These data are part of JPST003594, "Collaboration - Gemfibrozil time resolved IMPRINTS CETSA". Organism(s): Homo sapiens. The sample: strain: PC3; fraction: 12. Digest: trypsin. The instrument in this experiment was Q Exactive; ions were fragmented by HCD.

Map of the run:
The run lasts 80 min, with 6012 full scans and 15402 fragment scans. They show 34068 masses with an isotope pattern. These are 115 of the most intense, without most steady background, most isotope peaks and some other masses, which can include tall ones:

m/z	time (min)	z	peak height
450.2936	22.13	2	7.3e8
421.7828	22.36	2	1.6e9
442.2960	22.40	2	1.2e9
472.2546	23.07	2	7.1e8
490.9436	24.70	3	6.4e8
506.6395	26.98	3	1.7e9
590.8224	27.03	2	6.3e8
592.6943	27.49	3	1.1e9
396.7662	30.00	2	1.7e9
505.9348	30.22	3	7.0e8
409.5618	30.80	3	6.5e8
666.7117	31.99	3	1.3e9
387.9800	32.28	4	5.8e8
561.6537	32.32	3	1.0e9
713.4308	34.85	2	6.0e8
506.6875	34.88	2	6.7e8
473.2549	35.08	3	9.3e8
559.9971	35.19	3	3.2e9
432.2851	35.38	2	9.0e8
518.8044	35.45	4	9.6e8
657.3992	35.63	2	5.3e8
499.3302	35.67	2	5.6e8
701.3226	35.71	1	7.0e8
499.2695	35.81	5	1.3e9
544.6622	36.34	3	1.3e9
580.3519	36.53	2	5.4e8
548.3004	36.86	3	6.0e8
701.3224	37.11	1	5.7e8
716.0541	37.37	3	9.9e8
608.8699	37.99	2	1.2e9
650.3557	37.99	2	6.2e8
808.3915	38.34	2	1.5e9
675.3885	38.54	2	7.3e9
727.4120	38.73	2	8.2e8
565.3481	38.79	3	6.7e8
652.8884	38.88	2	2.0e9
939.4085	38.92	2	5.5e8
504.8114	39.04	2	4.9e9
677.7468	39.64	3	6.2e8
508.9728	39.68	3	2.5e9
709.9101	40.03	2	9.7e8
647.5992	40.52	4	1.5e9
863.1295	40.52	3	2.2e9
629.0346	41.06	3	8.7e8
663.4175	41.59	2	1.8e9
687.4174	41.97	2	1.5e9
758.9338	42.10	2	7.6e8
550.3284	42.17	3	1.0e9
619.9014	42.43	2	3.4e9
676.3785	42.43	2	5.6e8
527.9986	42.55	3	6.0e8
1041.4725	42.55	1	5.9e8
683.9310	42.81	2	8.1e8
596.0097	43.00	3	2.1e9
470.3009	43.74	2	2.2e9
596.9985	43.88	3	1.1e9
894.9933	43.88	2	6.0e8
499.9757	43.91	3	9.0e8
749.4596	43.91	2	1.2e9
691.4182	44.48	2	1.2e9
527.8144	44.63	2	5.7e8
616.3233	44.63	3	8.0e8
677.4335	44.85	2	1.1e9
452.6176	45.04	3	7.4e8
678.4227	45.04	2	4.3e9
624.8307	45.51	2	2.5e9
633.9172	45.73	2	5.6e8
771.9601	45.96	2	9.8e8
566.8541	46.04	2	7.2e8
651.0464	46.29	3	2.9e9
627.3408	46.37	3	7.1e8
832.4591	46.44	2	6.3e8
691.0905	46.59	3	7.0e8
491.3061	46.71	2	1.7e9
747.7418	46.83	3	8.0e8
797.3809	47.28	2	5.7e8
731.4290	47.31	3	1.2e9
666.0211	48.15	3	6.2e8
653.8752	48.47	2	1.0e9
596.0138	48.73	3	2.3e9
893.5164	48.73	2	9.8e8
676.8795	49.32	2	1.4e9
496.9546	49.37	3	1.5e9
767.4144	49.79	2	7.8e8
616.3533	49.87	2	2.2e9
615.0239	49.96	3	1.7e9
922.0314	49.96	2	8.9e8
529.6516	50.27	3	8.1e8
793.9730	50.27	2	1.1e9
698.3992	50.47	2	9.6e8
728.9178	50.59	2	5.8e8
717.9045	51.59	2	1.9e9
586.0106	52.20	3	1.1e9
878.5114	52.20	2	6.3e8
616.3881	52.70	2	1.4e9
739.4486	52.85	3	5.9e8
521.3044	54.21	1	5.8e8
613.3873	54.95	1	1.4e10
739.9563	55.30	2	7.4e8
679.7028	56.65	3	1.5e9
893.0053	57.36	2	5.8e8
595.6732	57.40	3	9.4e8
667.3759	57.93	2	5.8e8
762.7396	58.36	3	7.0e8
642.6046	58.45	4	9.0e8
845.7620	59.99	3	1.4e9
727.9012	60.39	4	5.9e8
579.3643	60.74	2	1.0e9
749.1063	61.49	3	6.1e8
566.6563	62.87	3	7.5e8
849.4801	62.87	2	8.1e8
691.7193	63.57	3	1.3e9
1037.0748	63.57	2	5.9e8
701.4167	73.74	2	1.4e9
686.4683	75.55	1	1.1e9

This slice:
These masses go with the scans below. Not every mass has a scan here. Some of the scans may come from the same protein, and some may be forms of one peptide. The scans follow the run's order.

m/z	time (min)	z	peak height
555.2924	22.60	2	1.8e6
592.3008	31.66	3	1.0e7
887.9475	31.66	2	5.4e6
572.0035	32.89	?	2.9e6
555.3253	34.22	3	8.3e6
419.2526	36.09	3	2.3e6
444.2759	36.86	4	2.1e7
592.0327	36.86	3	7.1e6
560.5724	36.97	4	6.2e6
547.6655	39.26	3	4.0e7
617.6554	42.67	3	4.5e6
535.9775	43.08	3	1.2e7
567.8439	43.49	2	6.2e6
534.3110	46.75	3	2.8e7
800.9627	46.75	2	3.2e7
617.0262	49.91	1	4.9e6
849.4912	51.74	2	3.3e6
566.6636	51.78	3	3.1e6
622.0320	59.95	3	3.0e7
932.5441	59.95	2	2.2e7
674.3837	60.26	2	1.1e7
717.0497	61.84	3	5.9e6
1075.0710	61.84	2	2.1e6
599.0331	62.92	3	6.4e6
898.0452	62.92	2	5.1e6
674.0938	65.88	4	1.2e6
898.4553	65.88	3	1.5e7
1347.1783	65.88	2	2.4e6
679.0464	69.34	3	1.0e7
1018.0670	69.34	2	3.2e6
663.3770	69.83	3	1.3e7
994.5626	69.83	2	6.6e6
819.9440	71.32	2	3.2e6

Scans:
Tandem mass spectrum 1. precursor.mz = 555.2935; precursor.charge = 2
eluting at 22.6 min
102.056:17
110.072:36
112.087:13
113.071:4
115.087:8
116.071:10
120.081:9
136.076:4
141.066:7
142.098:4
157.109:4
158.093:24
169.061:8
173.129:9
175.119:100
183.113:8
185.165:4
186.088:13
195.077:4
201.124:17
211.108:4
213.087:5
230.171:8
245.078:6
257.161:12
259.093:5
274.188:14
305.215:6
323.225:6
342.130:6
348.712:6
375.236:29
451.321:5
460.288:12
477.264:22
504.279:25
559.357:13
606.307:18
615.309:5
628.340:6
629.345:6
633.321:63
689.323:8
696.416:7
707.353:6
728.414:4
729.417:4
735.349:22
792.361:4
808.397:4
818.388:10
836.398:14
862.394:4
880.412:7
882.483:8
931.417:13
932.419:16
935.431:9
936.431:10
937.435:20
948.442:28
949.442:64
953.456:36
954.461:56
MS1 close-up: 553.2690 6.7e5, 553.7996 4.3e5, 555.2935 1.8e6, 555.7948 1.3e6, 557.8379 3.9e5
Peak labels: 175.119 (y1), 274.188 (y2), 375.236 (y3), 504.279 (y4), 633.321 (y5), 477.264 (b2), 606.307 (b3), 735.349 (b4), 836.398 (b5), 157.109 (y1-H2O), 158.093 (y1-NH3), 257.161 (y2-NH3), 615.309 (y5-H2O), 818.388 (b5-H2O), 707.353 (a4), 808.397 (a5), 102.056 (immonium E), 112.087 (immonium R-NH3), 305.215 (tag ion)
Sequence: [TMTpro]-GDEETVR, 0.98
Protein: Phosphoglycerate mutase 2 (PGAM2, P15259) (or a close relative)

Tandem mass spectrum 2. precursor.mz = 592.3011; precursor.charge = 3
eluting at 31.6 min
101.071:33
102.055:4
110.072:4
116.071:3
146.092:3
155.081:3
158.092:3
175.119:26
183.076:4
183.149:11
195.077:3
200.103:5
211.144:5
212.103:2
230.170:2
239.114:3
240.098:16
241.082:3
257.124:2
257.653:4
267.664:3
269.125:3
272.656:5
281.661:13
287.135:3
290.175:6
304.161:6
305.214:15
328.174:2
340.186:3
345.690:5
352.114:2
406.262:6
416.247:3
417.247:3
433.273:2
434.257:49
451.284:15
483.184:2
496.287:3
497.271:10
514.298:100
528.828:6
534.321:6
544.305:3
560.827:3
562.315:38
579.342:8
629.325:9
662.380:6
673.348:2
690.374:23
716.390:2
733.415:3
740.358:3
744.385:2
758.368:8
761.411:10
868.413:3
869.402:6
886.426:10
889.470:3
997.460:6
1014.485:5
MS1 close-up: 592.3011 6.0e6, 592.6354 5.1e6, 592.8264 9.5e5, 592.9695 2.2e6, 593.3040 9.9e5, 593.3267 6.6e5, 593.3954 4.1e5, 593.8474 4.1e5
Peak labels: 175.119 (y1), 304.161 (y2), 417.247 (y3), 514.298 (y4), 257.653 (y4++), 629.325 (y5), 758.368 (y6), 886.426 (y7), 1014.485 (y8), 434.257 (b1), 562.315 (b2), 690.374 (b3), 761.411 (b4), 889.470 (b5), 158.092 (y1-NH3), 287.135 (y2-NH3), 496.287 (y4-H2O), 497.271 (y4-NH3), 740.358 (y6-H2O), 868.413 (y7-H2O), 869.402 (y7-NH3), 997.460 (y8-NH3), 544.305 (b2-H2O), 673.348 (b3-NH3), 744.385 (b4-NH3), 406.262 (a1), 534.321 (a2), 662.380 (a3), 733.415 (a4), 183.149 (int. PI-CO), 200.103 (int. QA), 211.144 (int. PI), 257.124 (int. QQ), 340.186 (int. PIE), 101.071 (immonium Q), 102.055 (immonium E), 305.214 (tag ion)
Sequence: [TMTpro]-EQQAQQEDPIER, 0.99
Protein: Rab GTPase-activating protein 1 (RABGAP1, Q9Y3P9)

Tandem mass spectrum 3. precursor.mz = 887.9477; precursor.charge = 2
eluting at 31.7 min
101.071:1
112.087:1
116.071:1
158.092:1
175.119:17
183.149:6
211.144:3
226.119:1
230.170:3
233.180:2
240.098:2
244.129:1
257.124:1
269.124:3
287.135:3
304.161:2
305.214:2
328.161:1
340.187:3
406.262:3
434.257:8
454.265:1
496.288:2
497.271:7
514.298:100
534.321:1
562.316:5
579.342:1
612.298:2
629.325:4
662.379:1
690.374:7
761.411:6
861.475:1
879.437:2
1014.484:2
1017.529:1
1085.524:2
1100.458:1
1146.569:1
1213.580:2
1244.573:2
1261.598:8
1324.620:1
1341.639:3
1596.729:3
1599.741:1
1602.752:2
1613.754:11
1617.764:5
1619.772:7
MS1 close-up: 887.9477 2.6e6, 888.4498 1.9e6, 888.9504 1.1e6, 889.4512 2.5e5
Same neutral mass as scan 2, at another charge and at about the same time. The peaks in common include that scan's b2, b3, b4, y1, y2, y4, y5 and y8.
Peak labels: 175.119 (y1), 304.161 (y2), 514.298 (y4), 629.325 (y5), 1014.484 (y8), 1085.524 (y9), 1213.580 (y10), 1341.639 (y11), 434.257 (b1), 562.316 (b2), 690.374 (b3), 761.411 (b4), 1017.529 (b6), 1146.569 (b7), 1261.598 (b8), 158.092 (y1-NH3), 287.135 (y2-NH3), 496.288 (y4-H2O), 497.271 (y4-NH3), 612.298 (y5-NH3), 1324.620 (y11-NH3), 1244.573 (b8-NH3), 406.262 (a1), 534.321 (a2), 662.379 (a3), 879.437 (parent-NH3++), 183.149 (int. PI-CO), 211.144 (int. PI), 257.124 (int. QQ), 328.161 (int. QQA), 340.187 (int. PIE), 101.071 (immonium Q), 112.087 (immonium R-NH3), 305.214 (tag ion)
Sequence: [TMTpro]-EQQAQQEDPIER, 0.99
Protein: Rab GTPase-activating protein 1 (RABGAP1, Q9Y3P9)

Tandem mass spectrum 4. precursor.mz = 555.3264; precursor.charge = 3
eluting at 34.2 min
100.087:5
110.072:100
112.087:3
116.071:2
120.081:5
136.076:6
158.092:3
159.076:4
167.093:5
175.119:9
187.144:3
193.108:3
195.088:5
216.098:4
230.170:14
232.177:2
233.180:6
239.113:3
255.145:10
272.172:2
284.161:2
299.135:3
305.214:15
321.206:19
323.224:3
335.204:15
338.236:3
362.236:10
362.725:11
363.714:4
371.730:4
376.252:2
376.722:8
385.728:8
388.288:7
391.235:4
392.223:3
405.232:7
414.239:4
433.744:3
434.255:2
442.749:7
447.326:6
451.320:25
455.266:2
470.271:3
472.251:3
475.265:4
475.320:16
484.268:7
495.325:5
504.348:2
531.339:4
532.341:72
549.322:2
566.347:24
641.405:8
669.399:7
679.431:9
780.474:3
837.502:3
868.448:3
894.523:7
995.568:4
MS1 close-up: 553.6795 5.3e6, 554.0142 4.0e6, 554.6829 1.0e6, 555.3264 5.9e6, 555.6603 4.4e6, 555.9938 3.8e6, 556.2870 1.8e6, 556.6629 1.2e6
Peak labels: 451.320 (y1), 566.347 (y2), 679.431 (y3), 780.474 (y4), 837.502 (y5), 894.523 (y6), 995.568 (y7), 362.236 (b1), 475.320 (b2), 532.341 (b3), 669.399 (b4), 335.204 (b4++), 385.728 (b5++), 414.239 (b6++), 442.749 (b7++), 376.722 (b5-H2O++), 405.232 (b6-H2O++), 433.744 (b7-H2O++), 484.268 (b8-H2O++), 447.326 (a2), 504.348 (a3), 641.405 (a4), 549.322 (parent-H2O+++), 159.076 (int. TG), 167.093 (int. GH-CO), 195.088 (int. GH), 216.098 (int. TGG), 239.113 (int. HT), 110.072 (immonium H), 305.214 (tag ion)
Sequence: [TMTpro]-GLGHTGGTLDK[TMTpro], 0.99
Protein: Thymidine phosphorylase (TYMP, P19971)

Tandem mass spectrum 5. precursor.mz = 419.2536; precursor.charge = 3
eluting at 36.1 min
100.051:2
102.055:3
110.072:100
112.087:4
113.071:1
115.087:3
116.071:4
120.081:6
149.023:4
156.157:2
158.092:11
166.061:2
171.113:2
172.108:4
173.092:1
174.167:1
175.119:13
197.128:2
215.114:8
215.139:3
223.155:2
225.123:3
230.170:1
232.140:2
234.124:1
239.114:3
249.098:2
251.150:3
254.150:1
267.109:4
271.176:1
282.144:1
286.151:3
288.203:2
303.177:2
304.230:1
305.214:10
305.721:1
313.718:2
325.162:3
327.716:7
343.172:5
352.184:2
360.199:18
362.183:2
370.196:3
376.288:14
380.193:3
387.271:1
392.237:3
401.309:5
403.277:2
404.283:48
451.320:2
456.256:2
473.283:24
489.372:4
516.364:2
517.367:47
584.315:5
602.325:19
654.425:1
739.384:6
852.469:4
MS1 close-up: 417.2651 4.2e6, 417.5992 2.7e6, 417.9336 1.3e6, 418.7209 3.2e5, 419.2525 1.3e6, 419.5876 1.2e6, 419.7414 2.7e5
Peak labels: 175.119 (y1), 232.140 (y2), 303.177 (y3), 360.199 (y4), 473.283 (y5), 602.325 (y6), 739.384 (y7), 370.196 (y7++), 852.469 (y8), 404.283 (b1), 517.367 (b2), 654.425 (b3), 327.716 (b3++), 392.237 (b4++), 158.092 (y1-NH3), 215.114 (y2-NH3), 286.151 (y3-NH3), 343.172 (y4-NH3), 456.256 (y5-NH3), 584.315 (y6-H2O), 376.288 (a1), 489.372 (a2), 171.113 (int. LG), 223.155 (int. LH-CO), 239.114 (int. HE-CO), 249.098 (int. HE-H2O), 251.150 (int. LH), 267.109 (int. HE), 362.183 (int. LHE-H2O), 380.193 (int. LHE), 102.055 (immonium E), 110.072 (immonium H), 112.087 (immonium R-NH3), 305.214 (tag ion)
Sequence: [TMTpro]-VLHELGAGR, 0.99
Protein: Thymidine phosphorylase (TYMP, P19971)

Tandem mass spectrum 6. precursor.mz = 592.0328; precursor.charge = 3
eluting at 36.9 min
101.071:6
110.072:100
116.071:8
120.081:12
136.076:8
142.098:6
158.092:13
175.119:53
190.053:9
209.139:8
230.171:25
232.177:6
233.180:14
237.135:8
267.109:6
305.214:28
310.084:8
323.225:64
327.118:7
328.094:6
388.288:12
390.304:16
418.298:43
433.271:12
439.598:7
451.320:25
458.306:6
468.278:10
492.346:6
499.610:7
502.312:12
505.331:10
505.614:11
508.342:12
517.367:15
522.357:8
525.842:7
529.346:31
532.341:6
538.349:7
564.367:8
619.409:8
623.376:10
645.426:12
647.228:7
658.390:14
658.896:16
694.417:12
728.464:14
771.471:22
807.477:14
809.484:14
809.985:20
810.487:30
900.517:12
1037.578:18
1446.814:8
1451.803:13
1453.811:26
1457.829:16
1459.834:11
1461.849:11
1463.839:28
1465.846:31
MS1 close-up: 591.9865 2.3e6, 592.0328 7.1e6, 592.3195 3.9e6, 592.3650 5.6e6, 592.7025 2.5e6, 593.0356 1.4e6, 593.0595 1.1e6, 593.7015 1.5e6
Peak labels: 175.119 (y1), 458.306 (y4), 529.346 (y5), 658.390 (y6), 771.471 (y7), 900.517 (y8), 1037.578 (y9), 502.312 (b3++), 623.376 (b5++), 658.896 (b6++), 694.417 (b7++), 158.092 (y1-NH3), 110.072 (immonium H), 305.214 (tag ion)
Sequence: [TMTpro]-K[TMTpro]HEIEAAIVR, 0.99
Protein: Cullin-3 (CUL3, Q13618)

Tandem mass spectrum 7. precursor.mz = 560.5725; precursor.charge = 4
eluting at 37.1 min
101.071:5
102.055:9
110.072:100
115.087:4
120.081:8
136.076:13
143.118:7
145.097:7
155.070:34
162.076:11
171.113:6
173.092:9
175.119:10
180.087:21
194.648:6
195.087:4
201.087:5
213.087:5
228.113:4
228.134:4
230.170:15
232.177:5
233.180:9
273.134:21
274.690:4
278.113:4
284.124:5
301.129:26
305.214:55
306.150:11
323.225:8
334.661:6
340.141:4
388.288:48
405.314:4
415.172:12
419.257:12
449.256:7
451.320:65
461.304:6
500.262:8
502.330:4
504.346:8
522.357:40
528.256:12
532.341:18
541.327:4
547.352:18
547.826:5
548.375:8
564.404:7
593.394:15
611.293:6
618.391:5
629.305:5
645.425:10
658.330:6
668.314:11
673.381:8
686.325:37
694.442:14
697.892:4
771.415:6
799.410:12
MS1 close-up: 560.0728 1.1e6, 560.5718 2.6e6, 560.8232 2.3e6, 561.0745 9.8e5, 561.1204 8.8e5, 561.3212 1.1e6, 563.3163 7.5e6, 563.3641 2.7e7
Peak labels: 451.320 (y1), 522.357 (y2), 593.394 (y3), 694.442 (y4), 301.129 (b2), 415.172 (b4), 528.256 (b5), 629.305 (b6), 686.325 (b7), 799.410 (b8), 673.381 (b10++), 449.256 (b10+++), 504.346 (y2-H2O), 340.141 (b3-H2O), 611.293 (b6-H2O), 306.150 (b6-H2O++), 668.314 (b7-H2O), 334.661 (b7-H2O++), 273.134 (a2), 500.262 (a5), 658.330 (a7), 771.415 (a8), 143.118 (int. GL-CO), 145.097 (int. TA-CO), 171.113 (int. GL), 173.092 (int. TA), 201.087 (int. AE), 228.134 (int. LN), 278.113 (int. YGG), 547.352 (int. NK[TMTpro]), 618.391 (int. NK[TMTpro]A), 102.055 (immonium E), 110.072 (immonium H), 136.076 (immonium Y), 305.214 (tag ion)
Sequence: HYGGLTGLNK[TMTpro]AETAAK[TMTpro], 0.99
Protein: Phosphoglycerate mutase 2 (PGAM2, P15259) (or a close relative)

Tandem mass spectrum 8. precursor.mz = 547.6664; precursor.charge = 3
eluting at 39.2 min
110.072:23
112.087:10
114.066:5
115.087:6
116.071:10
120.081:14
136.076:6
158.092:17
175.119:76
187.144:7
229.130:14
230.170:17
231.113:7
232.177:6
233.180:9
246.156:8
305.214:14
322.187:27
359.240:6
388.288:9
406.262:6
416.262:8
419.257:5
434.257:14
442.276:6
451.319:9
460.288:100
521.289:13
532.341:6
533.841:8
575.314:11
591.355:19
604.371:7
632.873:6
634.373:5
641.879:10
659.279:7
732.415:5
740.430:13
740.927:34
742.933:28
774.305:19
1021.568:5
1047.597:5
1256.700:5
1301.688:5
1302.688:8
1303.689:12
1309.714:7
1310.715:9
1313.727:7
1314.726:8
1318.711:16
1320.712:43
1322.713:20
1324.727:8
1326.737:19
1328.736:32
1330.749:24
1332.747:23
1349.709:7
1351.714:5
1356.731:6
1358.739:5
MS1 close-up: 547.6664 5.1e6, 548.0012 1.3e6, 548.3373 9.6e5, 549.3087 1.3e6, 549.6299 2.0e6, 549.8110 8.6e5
Peak labels: 175.119 (y1), 246.156 (y2), 359.240 (y3), 460.288 (y4), 575.314 (y5), 604.371 (y8++), 434.257 (b1), 521.289 (b2), 634.373 (b3), 533.841 (b4++), 591.355 (b5++), 641.879 (b6++), 158.092 (y1-NH3), 229.130 (y2-NH3), 442.276 (y4-H2O), 632.873 (b6-H2O++), 406.262 (a1), 112.087 (immonium R-NH3), 305.214 (tag ion)
Sequence: [TMTpro]-ESLK[TMTpro]DTIAR, 0.99
Protein: Phosphoglycerate mutase 2 (PGAM2, P15259) (or a close relative)

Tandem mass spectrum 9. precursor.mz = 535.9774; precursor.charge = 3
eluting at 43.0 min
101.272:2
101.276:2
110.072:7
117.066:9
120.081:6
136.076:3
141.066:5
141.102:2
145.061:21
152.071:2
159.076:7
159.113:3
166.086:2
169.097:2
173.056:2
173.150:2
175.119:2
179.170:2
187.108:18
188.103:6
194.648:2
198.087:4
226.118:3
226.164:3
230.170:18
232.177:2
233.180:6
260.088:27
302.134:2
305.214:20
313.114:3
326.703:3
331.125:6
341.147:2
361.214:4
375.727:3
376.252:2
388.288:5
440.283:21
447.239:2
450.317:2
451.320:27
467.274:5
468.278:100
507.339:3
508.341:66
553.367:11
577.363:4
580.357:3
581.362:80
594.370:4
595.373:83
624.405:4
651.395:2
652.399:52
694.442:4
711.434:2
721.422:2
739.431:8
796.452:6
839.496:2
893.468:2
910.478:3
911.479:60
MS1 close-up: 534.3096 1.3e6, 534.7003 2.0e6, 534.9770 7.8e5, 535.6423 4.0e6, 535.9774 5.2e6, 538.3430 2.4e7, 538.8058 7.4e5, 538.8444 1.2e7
Peak labels: 451.320 (y1), 226.164 (y1++), 468.278 (b1), 581.362 (b2), 652.399 (b3), 739.431 (b4), 796.452 (b5), 911.479 (b6), 721.422 (b4-H2O), 893.468 (b6-H2O), 440.283 (a1), 553.367 (a2), 624.405 (a3), 711.434 (a4), 117.066 (int. SG-CO), 141.066 (int. AS-H2O), 145.061 (int. SG), 159.076 (int. AS), 173.056 (int. GD), 260.088 (int. SGD), 331.125 (int. ASGD), 136.076 (immonium Y), 305.214 (tag ion)
Sequence: [TMTpro]-YLASGDRSK[TMTpro] selected as M+1, 0.90
Protein: U3 small nucleolar RNA-interacting protein 2 (RRP9, O43818)

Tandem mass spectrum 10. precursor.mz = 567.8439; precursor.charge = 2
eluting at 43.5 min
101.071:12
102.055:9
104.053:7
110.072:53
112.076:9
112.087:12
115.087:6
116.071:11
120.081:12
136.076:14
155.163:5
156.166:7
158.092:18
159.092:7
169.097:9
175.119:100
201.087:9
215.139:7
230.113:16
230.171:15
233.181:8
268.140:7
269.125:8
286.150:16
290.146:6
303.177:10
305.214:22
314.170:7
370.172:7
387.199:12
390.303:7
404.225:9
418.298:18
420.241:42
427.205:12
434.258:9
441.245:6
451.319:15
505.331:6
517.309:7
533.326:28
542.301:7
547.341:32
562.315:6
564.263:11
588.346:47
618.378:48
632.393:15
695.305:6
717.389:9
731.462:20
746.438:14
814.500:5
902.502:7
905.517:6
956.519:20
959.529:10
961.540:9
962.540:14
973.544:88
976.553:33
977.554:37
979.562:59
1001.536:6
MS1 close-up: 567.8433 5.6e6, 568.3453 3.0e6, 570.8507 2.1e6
Peak labels: 175.119 (y1), 303.177 (y2), 404.225 (y3), 517.309 (y4), 588.346 (y5), 717.389 (y6), 418.298 (b1), 547.341 (b2), 618.378 (b3), 731.462 (b4), 158.092 (y1-NH3), 286.150 (y2-NH3), 387.199 (y3-NH3), 814.500 (b5-H2O), 390.303 (a1), 314.170 (int. EAL), 101.071 (immonium Q), 102.055 (immonium E), 112.087 (immonium R-NH3), 305.214 (tag ion)
Sequence: [TMTpro]-LEALTQR, 0.99
Protein: LIM domain-containing protein 1 (LIMD1, Q9UGP4)

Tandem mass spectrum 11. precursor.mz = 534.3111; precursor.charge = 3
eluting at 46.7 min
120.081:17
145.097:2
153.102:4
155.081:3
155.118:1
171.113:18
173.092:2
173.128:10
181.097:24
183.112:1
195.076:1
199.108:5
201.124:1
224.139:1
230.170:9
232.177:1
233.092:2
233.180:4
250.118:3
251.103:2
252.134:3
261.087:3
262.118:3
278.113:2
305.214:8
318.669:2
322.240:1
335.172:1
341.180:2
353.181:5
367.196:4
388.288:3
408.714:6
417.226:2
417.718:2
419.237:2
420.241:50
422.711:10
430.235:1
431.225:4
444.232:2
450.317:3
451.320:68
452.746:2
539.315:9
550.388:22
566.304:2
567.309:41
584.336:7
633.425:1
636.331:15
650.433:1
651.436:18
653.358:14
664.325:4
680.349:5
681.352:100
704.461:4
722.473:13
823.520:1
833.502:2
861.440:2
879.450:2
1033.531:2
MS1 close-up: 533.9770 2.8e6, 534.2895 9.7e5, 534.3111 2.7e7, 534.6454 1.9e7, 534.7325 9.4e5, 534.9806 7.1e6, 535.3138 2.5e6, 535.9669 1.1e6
Peak labels: 451.320 (y1), 550.388 (y2), 651.436 (y3), 722.473 (y4), 823.520 (y5), 420.241 (b1), 567.309 (b2), 681.352 (b3), 879.450 (b5), 633.425 (y3-H2O), 704.461 (y4-H2O), 664.325 (b3-NH3), 861.440 (b5-H2O), 1033.531 (b7-H2O), 539.315 (a2), 653.358 (a3), 145.097 (int. TA-CO), 155.081 (int. TA-H2O), 171.113 (int. PT-CO), 173.092 (int. TA), 173.128 (int. TV-CO), 181.097 (int. PT-H2O), 183.112 (int. TV-H2O), 199.108 (int. PT), 201.124 (int. TV), 262.118 (int. FN), 120.081 (immonium F), 305.214 (tag ion)
Sequence: [TMTpro]-DFNPTATVK[TMTpro], 0.99
Protein: Hexokinase-1 (HK1, P19367)

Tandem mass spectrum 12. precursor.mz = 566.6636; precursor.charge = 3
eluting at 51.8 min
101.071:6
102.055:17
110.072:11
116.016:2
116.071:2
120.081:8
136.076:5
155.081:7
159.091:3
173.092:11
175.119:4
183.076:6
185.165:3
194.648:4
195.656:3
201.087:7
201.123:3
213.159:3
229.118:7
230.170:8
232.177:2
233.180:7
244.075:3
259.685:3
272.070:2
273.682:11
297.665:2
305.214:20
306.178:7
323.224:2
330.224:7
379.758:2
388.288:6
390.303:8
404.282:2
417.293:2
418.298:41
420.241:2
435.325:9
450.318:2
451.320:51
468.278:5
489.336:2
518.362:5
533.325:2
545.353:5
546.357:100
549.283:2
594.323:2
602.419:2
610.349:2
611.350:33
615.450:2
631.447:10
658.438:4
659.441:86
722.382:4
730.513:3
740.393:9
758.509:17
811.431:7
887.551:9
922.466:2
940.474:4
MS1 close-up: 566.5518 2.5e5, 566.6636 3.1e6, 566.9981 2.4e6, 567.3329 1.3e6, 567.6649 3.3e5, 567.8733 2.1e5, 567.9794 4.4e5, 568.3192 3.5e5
Peak labels: 451.320 (y1), 611.350 (y2), 306.178 (y2++), 740.393 (y3), 811.431 (y4), 940.474 (y5), 418.298 (b1), 546.357 (b2), 659.441 (b3), 758.509 (b4), 887.551 (b5), 594.323 (y2-NH3), 297.665 (y2-NH3++), 722.382 (y3-H2O), 922.466 (y5-H2O), 390.303 (a1), 518.362 (a2), 631.447 (a3), 730.513 (a4), 173.092 (int. EA-CO), 183.076 (int. EA-H2O), 185.165 (int. LV-CO), 201.087 (int. EA), 201.123 (int. VE-CO), 213.159 (int. LV), 229.118 (int. VE), 101.071 (immonium Q), 102.055 (immonium E), 305.214 (tag ion)
Sequence: [TMTpro]-LQLVEAEC[Carbamidomethyl]K[TMTpro], 0.99
Protein: Rab GTPase-activating protein 1 (RABGAP1, Q9Y3P9)

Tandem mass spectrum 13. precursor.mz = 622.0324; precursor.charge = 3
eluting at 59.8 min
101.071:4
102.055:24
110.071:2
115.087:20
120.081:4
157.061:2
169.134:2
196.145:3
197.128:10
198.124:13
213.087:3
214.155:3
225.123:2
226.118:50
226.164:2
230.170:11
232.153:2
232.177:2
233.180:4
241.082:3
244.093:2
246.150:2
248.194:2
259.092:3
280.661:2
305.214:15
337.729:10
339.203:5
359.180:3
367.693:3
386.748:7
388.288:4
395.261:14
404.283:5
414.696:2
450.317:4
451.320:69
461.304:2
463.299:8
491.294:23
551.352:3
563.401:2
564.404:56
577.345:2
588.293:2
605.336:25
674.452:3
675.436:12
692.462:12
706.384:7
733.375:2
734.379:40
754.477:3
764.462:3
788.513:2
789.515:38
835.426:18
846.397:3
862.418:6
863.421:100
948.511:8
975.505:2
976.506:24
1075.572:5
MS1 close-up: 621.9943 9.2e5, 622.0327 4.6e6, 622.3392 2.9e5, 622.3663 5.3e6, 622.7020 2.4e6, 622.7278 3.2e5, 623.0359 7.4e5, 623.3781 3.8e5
Peak labels: 451.320 (y1), 226.164 (y1++), 564.404 (y2), 692.462 (y3), 789.515 (y4), 395.261 (y4++), 491.294 (b1), 605.336 (b2), 734.379 (b3), 863.421 (b4), 976.506 (b5), 1075.572 (b6), 674.452 (y3-H2O), 675.436 (y3-NH3), 386.748 (y4-NH3++), 846.397 (b4-NH3), 463.299 (a1), 577.345 (a2), 706.384 (a3), 835.426 (a4), 948.511 (a5), 169.134 (int. VP-CO), 197.128 (int. VP), 198.124 (int. PQ-CO), 226.118 (int. PQ), 241.082 (int. EE-H2O), 244.093 (int. NE), 259.092 (int. EE), 339.203 (int. PQI), 101.071 (immonium Q), 102.055 (immonium E), 305.214 (tag ion)
Sequence: [TMTpro]-WNEEIVPQIK[TMTpro], 0.99
Protein: Phosphoglycerate mutase 2 (PGAM2, P15259) (or a close relative)

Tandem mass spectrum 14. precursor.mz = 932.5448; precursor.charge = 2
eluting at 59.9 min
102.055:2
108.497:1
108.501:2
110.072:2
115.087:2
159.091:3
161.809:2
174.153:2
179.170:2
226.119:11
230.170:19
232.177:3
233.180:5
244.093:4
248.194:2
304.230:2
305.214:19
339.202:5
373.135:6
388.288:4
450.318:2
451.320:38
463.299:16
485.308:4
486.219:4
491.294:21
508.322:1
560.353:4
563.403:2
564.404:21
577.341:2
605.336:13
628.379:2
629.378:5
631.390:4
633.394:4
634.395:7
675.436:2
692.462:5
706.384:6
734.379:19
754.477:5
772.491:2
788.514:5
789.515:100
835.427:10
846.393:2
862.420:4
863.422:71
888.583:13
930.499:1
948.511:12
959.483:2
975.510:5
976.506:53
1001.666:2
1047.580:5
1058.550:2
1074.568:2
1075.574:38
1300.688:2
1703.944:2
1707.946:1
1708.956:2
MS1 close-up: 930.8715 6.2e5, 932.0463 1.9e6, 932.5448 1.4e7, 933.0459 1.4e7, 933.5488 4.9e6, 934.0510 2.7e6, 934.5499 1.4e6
Same neutral mass as scan 13, in a different charge state and at about the same time. Shared peaks include scan 13's b3, b4, b5, b6, y1, y2, y3 and y4.
Peak labels: 451.320 (y1), 564.404 (y2), 692.462 (y3), 789.515 (y4), 888.583 (y5), 1001.666 (y6), 491.294 (b1), 605.336 (b2), 734.379 (b3), 863.422 (b4), 976.506 (b5), 1075.574 (b6), 1300.688 (b8), 675.436 (y3-NH3), 772.491 (y4-NH3), 846.393 (b4-NH3), 959.483 (b5-NH3), 1058.550 (b6-NH3), 463.299 (a1), 577.341 (a2), 706.384 (a3), 835.427 (a4), 948.511 (a5), 1047.580 (a6), 226.119 (int. PQ), 244.093 (int. NE), 339.202 (int. PQI), 373.135 (int. NEE), 486.219 (int. NEEI), 102.055 (immonium E), 159.091 (immonium W), 305.214 (tag ion)
Sequence: [TMTpro]-WNEEIVPQIK[TMTpro], 0.99
Protein: Phosphoglycerate mutase 2 (PGAM2, P15259) (or a close relative)

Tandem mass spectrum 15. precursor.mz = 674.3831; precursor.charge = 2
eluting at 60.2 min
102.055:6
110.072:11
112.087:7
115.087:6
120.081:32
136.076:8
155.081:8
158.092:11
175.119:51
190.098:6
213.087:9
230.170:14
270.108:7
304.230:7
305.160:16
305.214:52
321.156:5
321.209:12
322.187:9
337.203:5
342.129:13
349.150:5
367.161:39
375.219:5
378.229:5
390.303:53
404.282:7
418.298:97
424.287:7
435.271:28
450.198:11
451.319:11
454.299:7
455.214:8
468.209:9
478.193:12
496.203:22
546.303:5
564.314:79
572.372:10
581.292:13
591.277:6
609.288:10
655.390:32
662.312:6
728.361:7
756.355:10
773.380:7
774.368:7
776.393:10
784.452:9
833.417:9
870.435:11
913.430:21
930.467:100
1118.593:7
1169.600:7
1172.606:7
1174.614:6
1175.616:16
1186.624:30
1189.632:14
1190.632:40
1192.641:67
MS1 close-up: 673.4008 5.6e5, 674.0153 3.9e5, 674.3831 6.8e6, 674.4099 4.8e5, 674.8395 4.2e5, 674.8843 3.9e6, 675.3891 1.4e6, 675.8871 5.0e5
Peak labels: 175.119 (y1), 322.187 (y2), 435.271 (y3), 564.314 (y4), 776.393 (y6), 833.417 (y7), 930.467 (y8), 418.298 (b1), 572.372 (b3), 784.452 (b5), 158.092 (y1-NH3), 305.160 (y2-NH3), 546.303 (y4-H2O), 662.312 (y5-NH3), 390.303 (a1), 155.081 (int. PG), 213.087 (int. PD), 270.108 (int. GPD), 342.129 (int. PDE), 367.161 (int. PGPD), 455.214 (int. PDEL), 496.203 (int. PGPDE), 609.288 (int. PGPDEL), 102.055 (immonium E), 112.087 (immonium R-NH3), 120.081 (immonium F), 305.214 (tag ion)
Sequence: [TMTpro]-LPGPDELFR, 0.99
Protein: UPF0690 protein C1orf52 (C1orf52, Q8N6N3)

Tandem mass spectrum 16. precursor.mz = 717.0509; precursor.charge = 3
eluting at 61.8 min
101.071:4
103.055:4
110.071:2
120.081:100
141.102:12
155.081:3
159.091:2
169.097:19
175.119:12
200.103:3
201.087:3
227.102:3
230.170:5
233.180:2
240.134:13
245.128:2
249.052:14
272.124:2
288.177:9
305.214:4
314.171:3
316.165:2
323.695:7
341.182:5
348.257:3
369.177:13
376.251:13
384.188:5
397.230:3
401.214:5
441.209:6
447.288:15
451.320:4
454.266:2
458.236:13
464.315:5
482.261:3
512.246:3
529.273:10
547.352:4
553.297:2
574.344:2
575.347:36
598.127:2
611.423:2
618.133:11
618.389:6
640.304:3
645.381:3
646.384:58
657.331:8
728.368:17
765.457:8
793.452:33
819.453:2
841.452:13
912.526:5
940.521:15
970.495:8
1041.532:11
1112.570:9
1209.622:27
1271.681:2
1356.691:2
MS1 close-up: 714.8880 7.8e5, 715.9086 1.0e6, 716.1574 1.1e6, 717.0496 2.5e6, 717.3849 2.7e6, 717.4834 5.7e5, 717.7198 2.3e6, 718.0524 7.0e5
Peak labels: 175.119 (y1), 401.214 (y3), 458.236 (y4), 529.273 (y5), 657.331 (y6), 728.368 (y7), 841.452 (y8), 970.495 (y9), 1041.532 (y10), 1112.570 (y11), 1209.622 (y12), 1356.691 (y13), 376.251 (b1), 447.288 (b2), 575.347 (b3), 646.384 (b4), 793.452 (b5), 940.521 (b6), 384.188 (y3-NH3), 441.209 (y4-NH3), 512.246 (y5-NH3), 640.304 (y6-NH3), 348.257 (a1), 547.352 (a3), 618.389 (a4), 765.457 (a5), 912.526 (a6), 141.102 (int. PA-CO), 155.081 (int. GP), 169.097 (int. PA), 200.103 (int. AQ), 201.087 (int. AE), 227.102 (int. PE), 240.134 (int. PAA), 245.128 (int. FP), 272.124 (int. AAE), 314.171 (int. AEL), 316.165 (int. FPA), 369.177 (int. PAAE), 482.261 (int. PAAEL), 553.297 (int. PAAELA), 101.071 (immonium Q), 120.081 (immonium F), 305.214 (tag ion)
Sequence: [TMTpro]-AAQAFFPAAELAQAGPER, 0.99
Protein: SCRIB overlapping open reading frame protein (SCRIB, C0HLS1)

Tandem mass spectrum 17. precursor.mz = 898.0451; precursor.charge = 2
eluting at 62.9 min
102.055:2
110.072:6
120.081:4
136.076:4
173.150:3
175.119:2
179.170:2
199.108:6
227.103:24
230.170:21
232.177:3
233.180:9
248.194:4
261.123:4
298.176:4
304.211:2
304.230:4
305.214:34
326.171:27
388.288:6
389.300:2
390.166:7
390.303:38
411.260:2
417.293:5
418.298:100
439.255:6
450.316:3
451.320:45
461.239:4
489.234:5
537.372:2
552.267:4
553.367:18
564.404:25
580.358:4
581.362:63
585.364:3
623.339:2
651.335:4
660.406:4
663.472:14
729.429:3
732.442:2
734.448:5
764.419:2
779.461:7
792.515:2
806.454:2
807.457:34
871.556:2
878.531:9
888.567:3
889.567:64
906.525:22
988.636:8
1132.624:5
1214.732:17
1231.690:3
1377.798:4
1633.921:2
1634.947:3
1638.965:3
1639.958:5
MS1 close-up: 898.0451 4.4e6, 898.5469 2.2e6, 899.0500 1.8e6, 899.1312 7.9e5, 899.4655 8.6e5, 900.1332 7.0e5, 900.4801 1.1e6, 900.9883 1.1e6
Peak labels: 451.320 (y1), 564.404 (y2), 663.472 (y3), 792.515 (y4), 889.567 (y5), 988.636 (y6), 1214.732 (y8), 1377.798 (y9), 418.298 (b1), 581.362 (b2), 807.457 (b4), 906.525 (b5), 1132.624 (b7), 1231.690 (b8), 871.556 (y5-H2O), 660.406 (b3-H2O), 390.303 (a1), 553.367 (a2), 779.461 (a4), 878.531 (a5), 199.108 (int. PE-CO), 227.103 (int. PE), 261.123 (int. YP), 326.171 (int. PEV), 390.166 (int. YPE), 439.255 (int. PEVL), 489.234 (int. YPEV), 552.267 (int. PEVPE), 651.335 (int. PEVPEV), 102.055 (immonium E), 136.076 (immonium Y), 305.214 (tag ion)
Sequence: [TMTpro]-LYPEVPEVLK[TMTpro], 0.99
Protein: Magnesium-dependent phosphatase 1 (MDP1, Q86V88)

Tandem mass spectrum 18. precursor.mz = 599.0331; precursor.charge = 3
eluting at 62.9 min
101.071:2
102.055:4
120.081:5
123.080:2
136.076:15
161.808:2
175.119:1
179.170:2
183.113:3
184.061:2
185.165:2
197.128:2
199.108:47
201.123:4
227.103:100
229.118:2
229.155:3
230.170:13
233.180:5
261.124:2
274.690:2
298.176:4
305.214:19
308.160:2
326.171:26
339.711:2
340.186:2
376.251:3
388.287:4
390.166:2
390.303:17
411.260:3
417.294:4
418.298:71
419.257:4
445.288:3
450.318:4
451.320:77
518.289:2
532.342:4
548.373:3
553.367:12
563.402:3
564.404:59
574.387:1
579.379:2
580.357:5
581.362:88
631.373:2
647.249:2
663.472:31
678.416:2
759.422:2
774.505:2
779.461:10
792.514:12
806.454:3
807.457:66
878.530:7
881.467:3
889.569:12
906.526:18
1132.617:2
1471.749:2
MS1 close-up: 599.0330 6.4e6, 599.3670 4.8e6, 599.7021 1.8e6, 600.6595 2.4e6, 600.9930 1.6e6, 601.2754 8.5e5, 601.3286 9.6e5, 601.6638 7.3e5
The same neutral mass as scan 17, in a different charge state and at about the same time. Recurring here: that scan's b4, b5, b7, y1, y2, y3, y4 and y5.
Peak labels: 451.320 (y1), 564.404 (y2), 663.472 (y3), 792.514 (y4), 889.569 (y5), 445.288 (y5++), 418.298 (b1), 581.362 (b2), 678.416 (b3), 807.457 (b4), 906.526 (b5), 1132.617 (b7), 774.505 (y4-H2O), 390.303 (a1), 553.367 (a2), 779.461 (a4), 878.530 (a5), 197.128 (int. VP), 199.108 (int. PE-CO), 201.123 (int. EV-CO), 227.103 (int. PE), 229.118 (int. EV), 261.124 (int. YP), 308.160 (int. PEV-H2O), 326.171 (int. PEV), 390.166 (int. YPE), 102.055 (immonium E), 136.076 (immonium Y), 305.214 (tag ion)
Sequence: [TMTpro]-LYPEVPEVLK[TMTpro], 0.99
Protein: Magnesium-dependent phosphatase 1 (MDP1, Q86V88)

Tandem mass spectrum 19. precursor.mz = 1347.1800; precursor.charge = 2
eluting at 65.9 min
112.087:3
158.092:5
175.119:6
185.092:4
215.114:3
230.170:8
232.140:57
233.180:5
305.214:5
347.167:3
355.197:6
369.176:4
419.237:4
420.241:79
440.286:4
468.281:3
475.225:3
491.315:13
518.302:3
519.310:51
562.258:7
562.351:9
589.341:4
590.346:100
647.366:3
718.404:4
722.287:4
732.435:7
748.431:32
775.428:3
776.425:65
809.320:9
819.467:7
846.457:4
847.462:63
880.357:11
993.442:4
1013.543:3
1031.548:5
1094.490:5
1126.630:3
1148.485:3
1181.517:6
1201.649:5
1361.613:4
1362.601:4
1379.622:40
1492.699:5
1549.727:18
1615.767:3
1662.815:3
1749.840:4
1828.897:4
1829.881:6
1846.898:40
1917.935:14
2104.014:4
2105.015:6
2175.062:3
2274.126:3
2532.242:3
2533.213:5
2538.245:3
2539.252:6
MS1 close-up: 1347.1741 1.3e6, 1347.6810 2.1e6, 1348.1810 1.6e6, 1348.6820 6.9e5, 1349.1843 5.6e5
Peak labels: 175.119 (y1), 232.140 (y2), 347.167 (y3), 475.225 (y4), 562.258 (y5), 722.287 (y6), 809.320 (y7), 880.357 (y8), 993.442 (y9), 1094.490 (y10), 1181.517 (y11), 1379.622 (y13), 1492.699 (y14), 1549.727 (y15), 1662.815 (y16), 1749.840 (y17), 1846.898 (y18), 1917.935 (y19), 2104.014 (y20), 2175.062 (y21), 2274.126 (y22), 420.241 (b1), 519.310 (b2), 590.346 (b3), 776.425 (b4), 847.462 (b5), 1031.548 (b7), 1201.649 (b9), 158.092 (y1-NH3), 215.114 (y2-NH3), 1361.613 (y13-H2O), 1362.601 (y13-NH3), 1828.897 (y18-H2O), 1829.881 (y18-NH3), 1013.543 (b7-H2O), 1126.630 (b8-H2O), 491.315 (a2), 562.351 (a3), 748.431 (a4), 819.467 (a5), 185.092 (int. PS), 355.197 (int. PSIG), 468.281 (int. PSIGL), 112.087 (immonium R-NH3), 305.214 (tag ion), 2105.015 (y20 isotope)
Sequence: [TMTpro]-DVAWAPSIGLPTSTIASC[Carbamidomethyl]SQDGR, 0.99
Protein: Protein SEC13 homolog (SEC13, P55735)

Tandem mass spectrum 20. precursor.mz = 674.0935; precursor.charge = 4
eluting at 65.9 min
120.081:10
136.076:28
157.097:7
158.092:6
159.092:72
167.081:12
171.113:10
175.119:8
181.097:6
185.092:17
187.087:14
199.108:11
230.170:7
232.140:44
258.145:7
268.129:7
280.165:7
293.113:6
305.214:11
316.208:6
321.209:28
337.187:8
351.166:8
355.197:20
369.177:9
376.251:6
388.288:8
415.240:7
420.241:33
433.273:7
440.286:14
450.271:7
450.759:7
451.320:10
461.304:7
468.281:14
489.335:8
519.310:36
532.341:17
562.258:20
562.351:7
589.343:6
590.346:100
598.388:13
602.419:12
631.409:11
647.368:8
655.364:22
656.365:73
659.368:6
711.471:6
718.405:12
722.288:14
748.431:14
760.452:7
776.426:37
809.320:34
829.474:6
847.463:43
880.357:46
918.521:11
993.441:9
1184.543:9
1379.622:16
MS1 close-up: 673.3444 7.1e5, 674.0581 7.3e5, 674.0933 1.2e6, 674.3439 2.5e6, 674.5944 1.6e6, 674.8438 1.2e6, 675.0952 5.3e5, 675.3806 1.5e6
Same neutral mass as scan 19, at another charge and at about the same time. Shared peaks include scan 19's y1, y2, y5, y6, y7, y8, y9 and y13.
Peak labels: 175.119 (y1), 232.140 (y2), 562.258 (y5), 722.288 (y6), 809.320 (y7), 880.357 (y8), 993.441 (y9), 1379.622 (y13), 420.241 (b1), 519.310 (b2), 590.346 (b3), 776.426 (b4), 847.463 (b5), 158.092 (y1-NH3), 562.351 (a3), 748.431 (a4), 157.097 (int. PS-CO), 167.081 (int. PS-H2O), 171.113 (int. VA), 181.097 (int. PT-H2O), 185.092 (int. PS), 199.108 (int. PT), 258.145 (int. SIG), 355.197 (int. PSIG), 468.281 (int. PSIGL), 159.092 (immonium W), 305.214 (tag ion)
Sequence: [TMTpro]-DVAWAPSIGLPTSTIASC[Carbamidomethyl]SQDGR, 0.99
Protein: Protein SEC13 homolog (SEC13, P55735)

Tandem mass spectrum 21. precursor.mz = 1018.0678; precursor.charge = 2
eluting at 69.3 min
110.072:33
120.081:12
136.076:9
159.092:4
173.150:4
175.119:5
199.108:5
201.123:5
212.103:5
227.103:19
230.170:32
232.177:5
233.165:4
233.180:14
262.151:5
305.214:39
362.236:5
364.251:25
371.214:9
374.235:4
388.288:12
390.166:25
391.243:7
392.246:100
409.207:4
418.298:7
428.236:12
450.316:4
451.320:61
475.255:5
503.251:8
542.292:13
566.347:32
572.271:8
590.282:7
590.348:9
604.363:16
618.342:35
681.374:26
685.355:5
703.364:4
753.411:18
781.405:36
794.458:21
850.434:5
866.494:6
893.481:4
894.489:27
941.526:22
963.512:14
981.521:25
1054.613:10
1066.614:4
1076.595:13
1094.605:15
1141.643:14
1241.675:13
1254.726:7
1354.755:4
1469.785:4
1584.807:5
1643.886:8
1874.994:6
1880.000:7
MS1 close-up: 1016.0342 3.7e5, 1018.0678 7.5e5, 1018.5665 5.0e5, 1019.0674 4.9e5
Peak labels: 451.320 (y1), 566.347 (y2), 681.374 (y3), 794.458 (y4), 941.526 (y5), 1054.613 (y6), 1141.643 (y7), 1254.726 (y8), 1643.886 (y11), 392.246 (b1), 618.342 (b3), 781.405 (b4), 894.489 (b5), 981.521 (b6), 1094.605 (b7), 1241.675 (b8), 1354.755 (b9), 1469.785 (b10), 1584.807 (b11), 963.512 (b6-H2O), 1076.595 (b7-H2O), 364.251 (a1), 590.348 (a3), 753.411 (a4), 866.494 (a5), 1066.614 (a7), 199.108 (int. PE-CO), 201.123 (int. LS), 227.103 (int. PE), 390.166 (int. PEY), 503.251 (int. PEYL), 590.282 (int. PEYLS), 703.364 (int. PEYLSL), 120.081 (immonium F), 136.076 (immonium Y), 305.214 (tag ion)
Sequence: [TMTpro]-SPEYLSLFIDDK[TMTpro], 0.99
Protein: Cullin-3 (CUL3, Q13618)

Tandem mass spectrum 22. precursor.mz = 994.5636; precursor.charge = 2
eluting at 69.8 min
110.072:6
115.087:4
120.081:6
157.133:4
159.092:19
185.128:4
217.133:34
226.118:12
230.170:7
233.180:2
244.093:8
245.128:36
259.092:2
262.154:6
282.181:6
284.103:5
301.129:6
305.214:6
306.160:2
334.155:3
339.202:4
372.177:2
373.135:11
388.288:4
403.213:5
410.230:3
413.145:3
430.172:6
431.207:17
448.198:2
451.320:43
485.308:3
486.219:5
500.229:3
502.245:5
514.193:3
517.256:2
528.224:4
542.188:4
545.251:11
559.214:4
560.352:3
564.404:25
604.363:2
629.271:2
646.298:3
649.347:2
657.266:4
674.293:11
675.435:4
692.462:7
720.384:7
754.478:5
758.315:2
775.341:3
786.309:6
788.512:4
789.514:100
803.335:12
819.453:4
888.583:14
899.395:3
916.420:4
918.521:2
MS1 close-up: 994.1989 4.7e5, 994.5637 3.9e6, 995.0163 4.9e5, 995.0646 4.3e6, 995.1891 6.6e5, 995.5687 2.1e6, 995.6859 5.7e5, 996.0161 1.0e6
Against scan 13, the neutral mass is about 124.04 Da heavier. The peaks in common include that scan's y1, y2, y3 and y4.
Peak labels: 451.320 (y1), 564.404 (y2), 692.462 (y3), 789.514 (y4), 888.583 (y5), 185.128 (b2), 282.181 (b3), 675.435 (y3-NH3), 157.133 (a2), 217.133 (int. PF-CO), 226.118 (int. PQ), 244.093 (int. NE), 245.128 (int. PF), 259.092 (int. EE), 301.129 (int. WN), 306.160 (int. FW-CO), 334.155 (int. FW), 339.202 (int. PQI), 372.177 (int. EEI), 373.135 (int. NEE), 430.172 (int. WNE), 431.207 (int. PFW), 448.198 (int. FWN), 486.219 (int. NEEI), 545.251 (int. PFWN), 559.214 (int. WNEE), 674.293 (int. PFWNE), 803.335 (int. PFWNEE), 120.081 (immonium F), 159.092 (immonium W), 305.214 (tag ion)
Sequence: ALPFWNEEIVPQIK[TMTpro], 0.99
Protein: Phosphoglycerate mutase 2 (PGAM2, P15259) (or a close relative)

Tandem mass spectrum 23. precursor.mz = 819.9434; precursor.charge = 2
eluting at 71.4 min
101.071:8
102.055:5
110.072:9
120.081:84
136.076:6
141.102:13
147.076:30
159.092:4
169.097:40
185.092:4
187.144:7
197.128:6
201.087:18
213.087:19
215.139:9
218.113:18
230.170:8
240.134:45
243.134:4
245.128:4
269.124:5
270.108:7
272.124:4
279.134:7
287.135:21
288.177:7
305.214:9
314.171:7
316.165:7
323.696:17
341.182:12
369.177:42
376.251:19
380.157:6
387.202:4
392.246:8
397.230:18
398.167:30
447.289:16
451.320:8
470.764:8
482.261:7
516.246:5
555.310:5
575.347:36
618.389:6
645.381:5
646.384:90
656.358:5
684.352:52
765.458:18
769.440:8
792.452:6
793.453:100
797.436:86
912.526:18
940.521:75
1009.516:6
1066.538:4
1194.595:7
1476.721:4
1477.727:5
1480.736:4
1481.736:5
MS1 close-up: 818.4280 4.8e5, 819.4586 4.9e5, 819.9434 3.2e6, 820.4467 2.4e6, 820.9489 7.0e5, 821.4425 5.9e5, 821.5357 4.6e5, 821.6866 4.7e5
Relative to scan 16, this peptide measures about 510.26 Da lighter. The peaks in common include scan 16's b1, b2, b3, b4, b5 and b6. Moved by the same mass: that scan's y6 to 147.076 (y1 here), y7 to 218.113 (y2 here).
Peak labels: 147.076 (y1), 218.113 (y2), 376.251 (b1), 447.289 (b2), 575.347 (b3), 646.384 (b4), 793.453 (b5), 940.521 (b6), 201.087 (y2-NH3), 314.171 (y3-NH3), 618.389 (a4), 765.458 (a5), 912.526 (a6), 141.102 (int. PA-CO), 169.097 (int. PA), 215.139 (int. EL-CO), 240.134 (int. PAA), 243.134 (int. EL), 245.128 (int. FP), 272.124 (int. AAE), 316.165 (int. FPA), 369.177 (int. PAAE), 387.202 (int. FPAA), 482.261 (int. PAAEL), 101.071 (immonium Q), 102.055 (immonium E), 120.081 (immonium F), 305.214 (tag ion)
Sequence: [TMTpro]-AAQAFFPAAELAQ, 0.99
Protein: SCRIB overlapping open reading frame protein (SCRIB, C0HLS1)

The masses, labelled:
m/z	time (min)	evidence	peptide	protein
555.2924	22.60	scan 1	[TMTpro]-GDEETVR	PGAM2 (or a close relative)
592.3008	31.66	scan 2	[TMTpro]-EQQAQQEDPIER	RABGAP1
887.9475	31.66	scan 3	[TMTpro]-EQQAQQEDPIER	RABGAP1
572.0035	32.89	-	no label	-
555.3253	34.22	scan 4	[TMTpro]-GLGHTGGTLDK[TMTpro]	TYMP
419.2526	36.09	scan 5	[TMTpro]-VLHELGAGR	TYMP
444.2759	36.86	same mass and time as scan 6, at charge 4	[TMTpro]-K[TMTpro]HEIEAAIVR	CUL3
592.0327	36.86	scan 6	[TMTpro]-K[TMTpro]HEIEAAIVR	CUL3
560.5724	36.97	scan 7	HYGGLTGLNK[TMTpro]AETAAK[TMTpro]	PGAM2 (or a close relative)
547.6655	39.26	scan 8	[TMTpro]-ESLK[TMTpro]DTIAR	PGAM2 (or a close relative)
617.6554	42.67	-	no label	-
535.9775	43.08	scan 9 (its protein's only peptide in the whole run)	[TMTpro]-YLASGDRSK[TMTpro] selected as M+1	RRP9 (rests on one peptide)
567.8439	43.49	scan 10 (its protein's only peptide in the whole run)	[TMTpro]-LEALTQR	LIMD1 (rests on one peptide)
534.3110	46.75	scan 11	[TMTpro]-DFNPTATVK[TMTpro]	HK1
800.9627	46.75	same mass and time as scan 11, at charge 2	[TMTpro]-DFNPTATVK[TMTpro]	HK1
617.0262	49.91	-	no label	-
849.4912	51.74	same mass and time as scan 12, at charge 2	[TMTpro]-LQLVEAEC[Carbamidomethyl]K[TMTpro]	RABGAP1
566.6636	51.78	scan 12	[TMTpro]-LQLVEAEC[Carbamidomethyl]K[TMTpro]	RABGAP1
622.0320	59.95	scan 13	[TMTpro]-WNEEIVPQIK[TMTpro]	PGAM2 (or a close relative)
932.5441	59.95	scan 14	[TMTpro]-WNEEIVPQIK[TMTpro]	PGAM2 (or a close relative)
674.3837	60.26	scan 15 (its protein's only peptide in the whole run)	[TMTpro]-LPGPDELFR	C1orf52 (rests on one peptide)
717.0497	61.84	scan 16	[TMTpro]-AAQAFFPAAELAQAGPER	SCRIB
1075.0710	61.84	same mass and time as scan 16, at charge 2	[TMTpro]-AAQAFFPAAELAQAGPER	SCRIB
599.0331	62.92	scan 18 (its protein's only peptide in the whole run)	[TMTpro]-LYPEVPEVLK[TMTpro]	MDP1 (rests on one peptide)
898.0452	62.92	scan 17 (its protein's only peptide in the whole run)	[TMTpro]-LYPEVPEVLK[TMTpro]	MDP1 (rests on one peptide)
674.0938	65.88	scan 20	[TMTpro]-DVAWAPSIGLPTSTIASC[Carbamidomethyl]SQDGR	SEC13
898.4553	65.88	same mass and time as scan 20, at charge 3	[TMTpro]-DVAWAPSIGLPTSTIASC[Carbamidomethyl]SQDGR	SEC13
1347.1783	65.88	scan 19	[TMTpro]-DVAWAPSIGLPTSTIASC[Carbamidomethyl]SQDGR	SEC13
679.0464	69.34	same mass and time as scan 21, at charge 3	[TMTpro]-SPEYLSLFIDDK[TMTpro]	CUL3
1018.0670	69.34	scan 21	[TMTpro]-SPEYLSLFIDDK[TMTpro]	CUL3
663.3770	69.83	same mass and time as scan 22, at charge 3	ALPFWNEEIVPQIK[TMTpro]	PGAM2 (or a close relative)
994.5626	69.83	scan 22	ALPFWNEEIVPQIK[TMTpro]	PGAM2 (or a close relative)
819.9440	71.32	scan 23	[TMTpro]-AAQAFFPAAELAQ	SCRIB

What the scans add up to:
- Scans 1, 7, 8, 13, 14 and 22: 5 peptides of Phosphoglycerate mutase 2 (PGAM2, P15259). These scans cover residues 91-106, 154-176 and 234-240 of its 253 residues. Each could also come from a close relative.
- Scans 2, 3 and 12: 2 peptides of Rab GTPase-activating protein 1 (RABGAP1, Q9Y3P9). These scans cover residues 826-837 and 1019-1027 of its 1069 residues.
- Scans 4 and 5: 2 peptides of Thymidine phosphorylase (TYMP, P19971). These scans cover residues 147-157 and 400-408 of its 482 residues.
- Scans 6 and 21: 2 peptides of Cullin-3 (CUL3, Q13618). These scans cover residues 384-395 and 700-709 of its 768 residues.
- Scans 16 and 23: 2 peptides of SCRIB overlapping open reading frame protein (SCRIB, C0HLS1). These scans cover residues 76-93 of its 120 residues.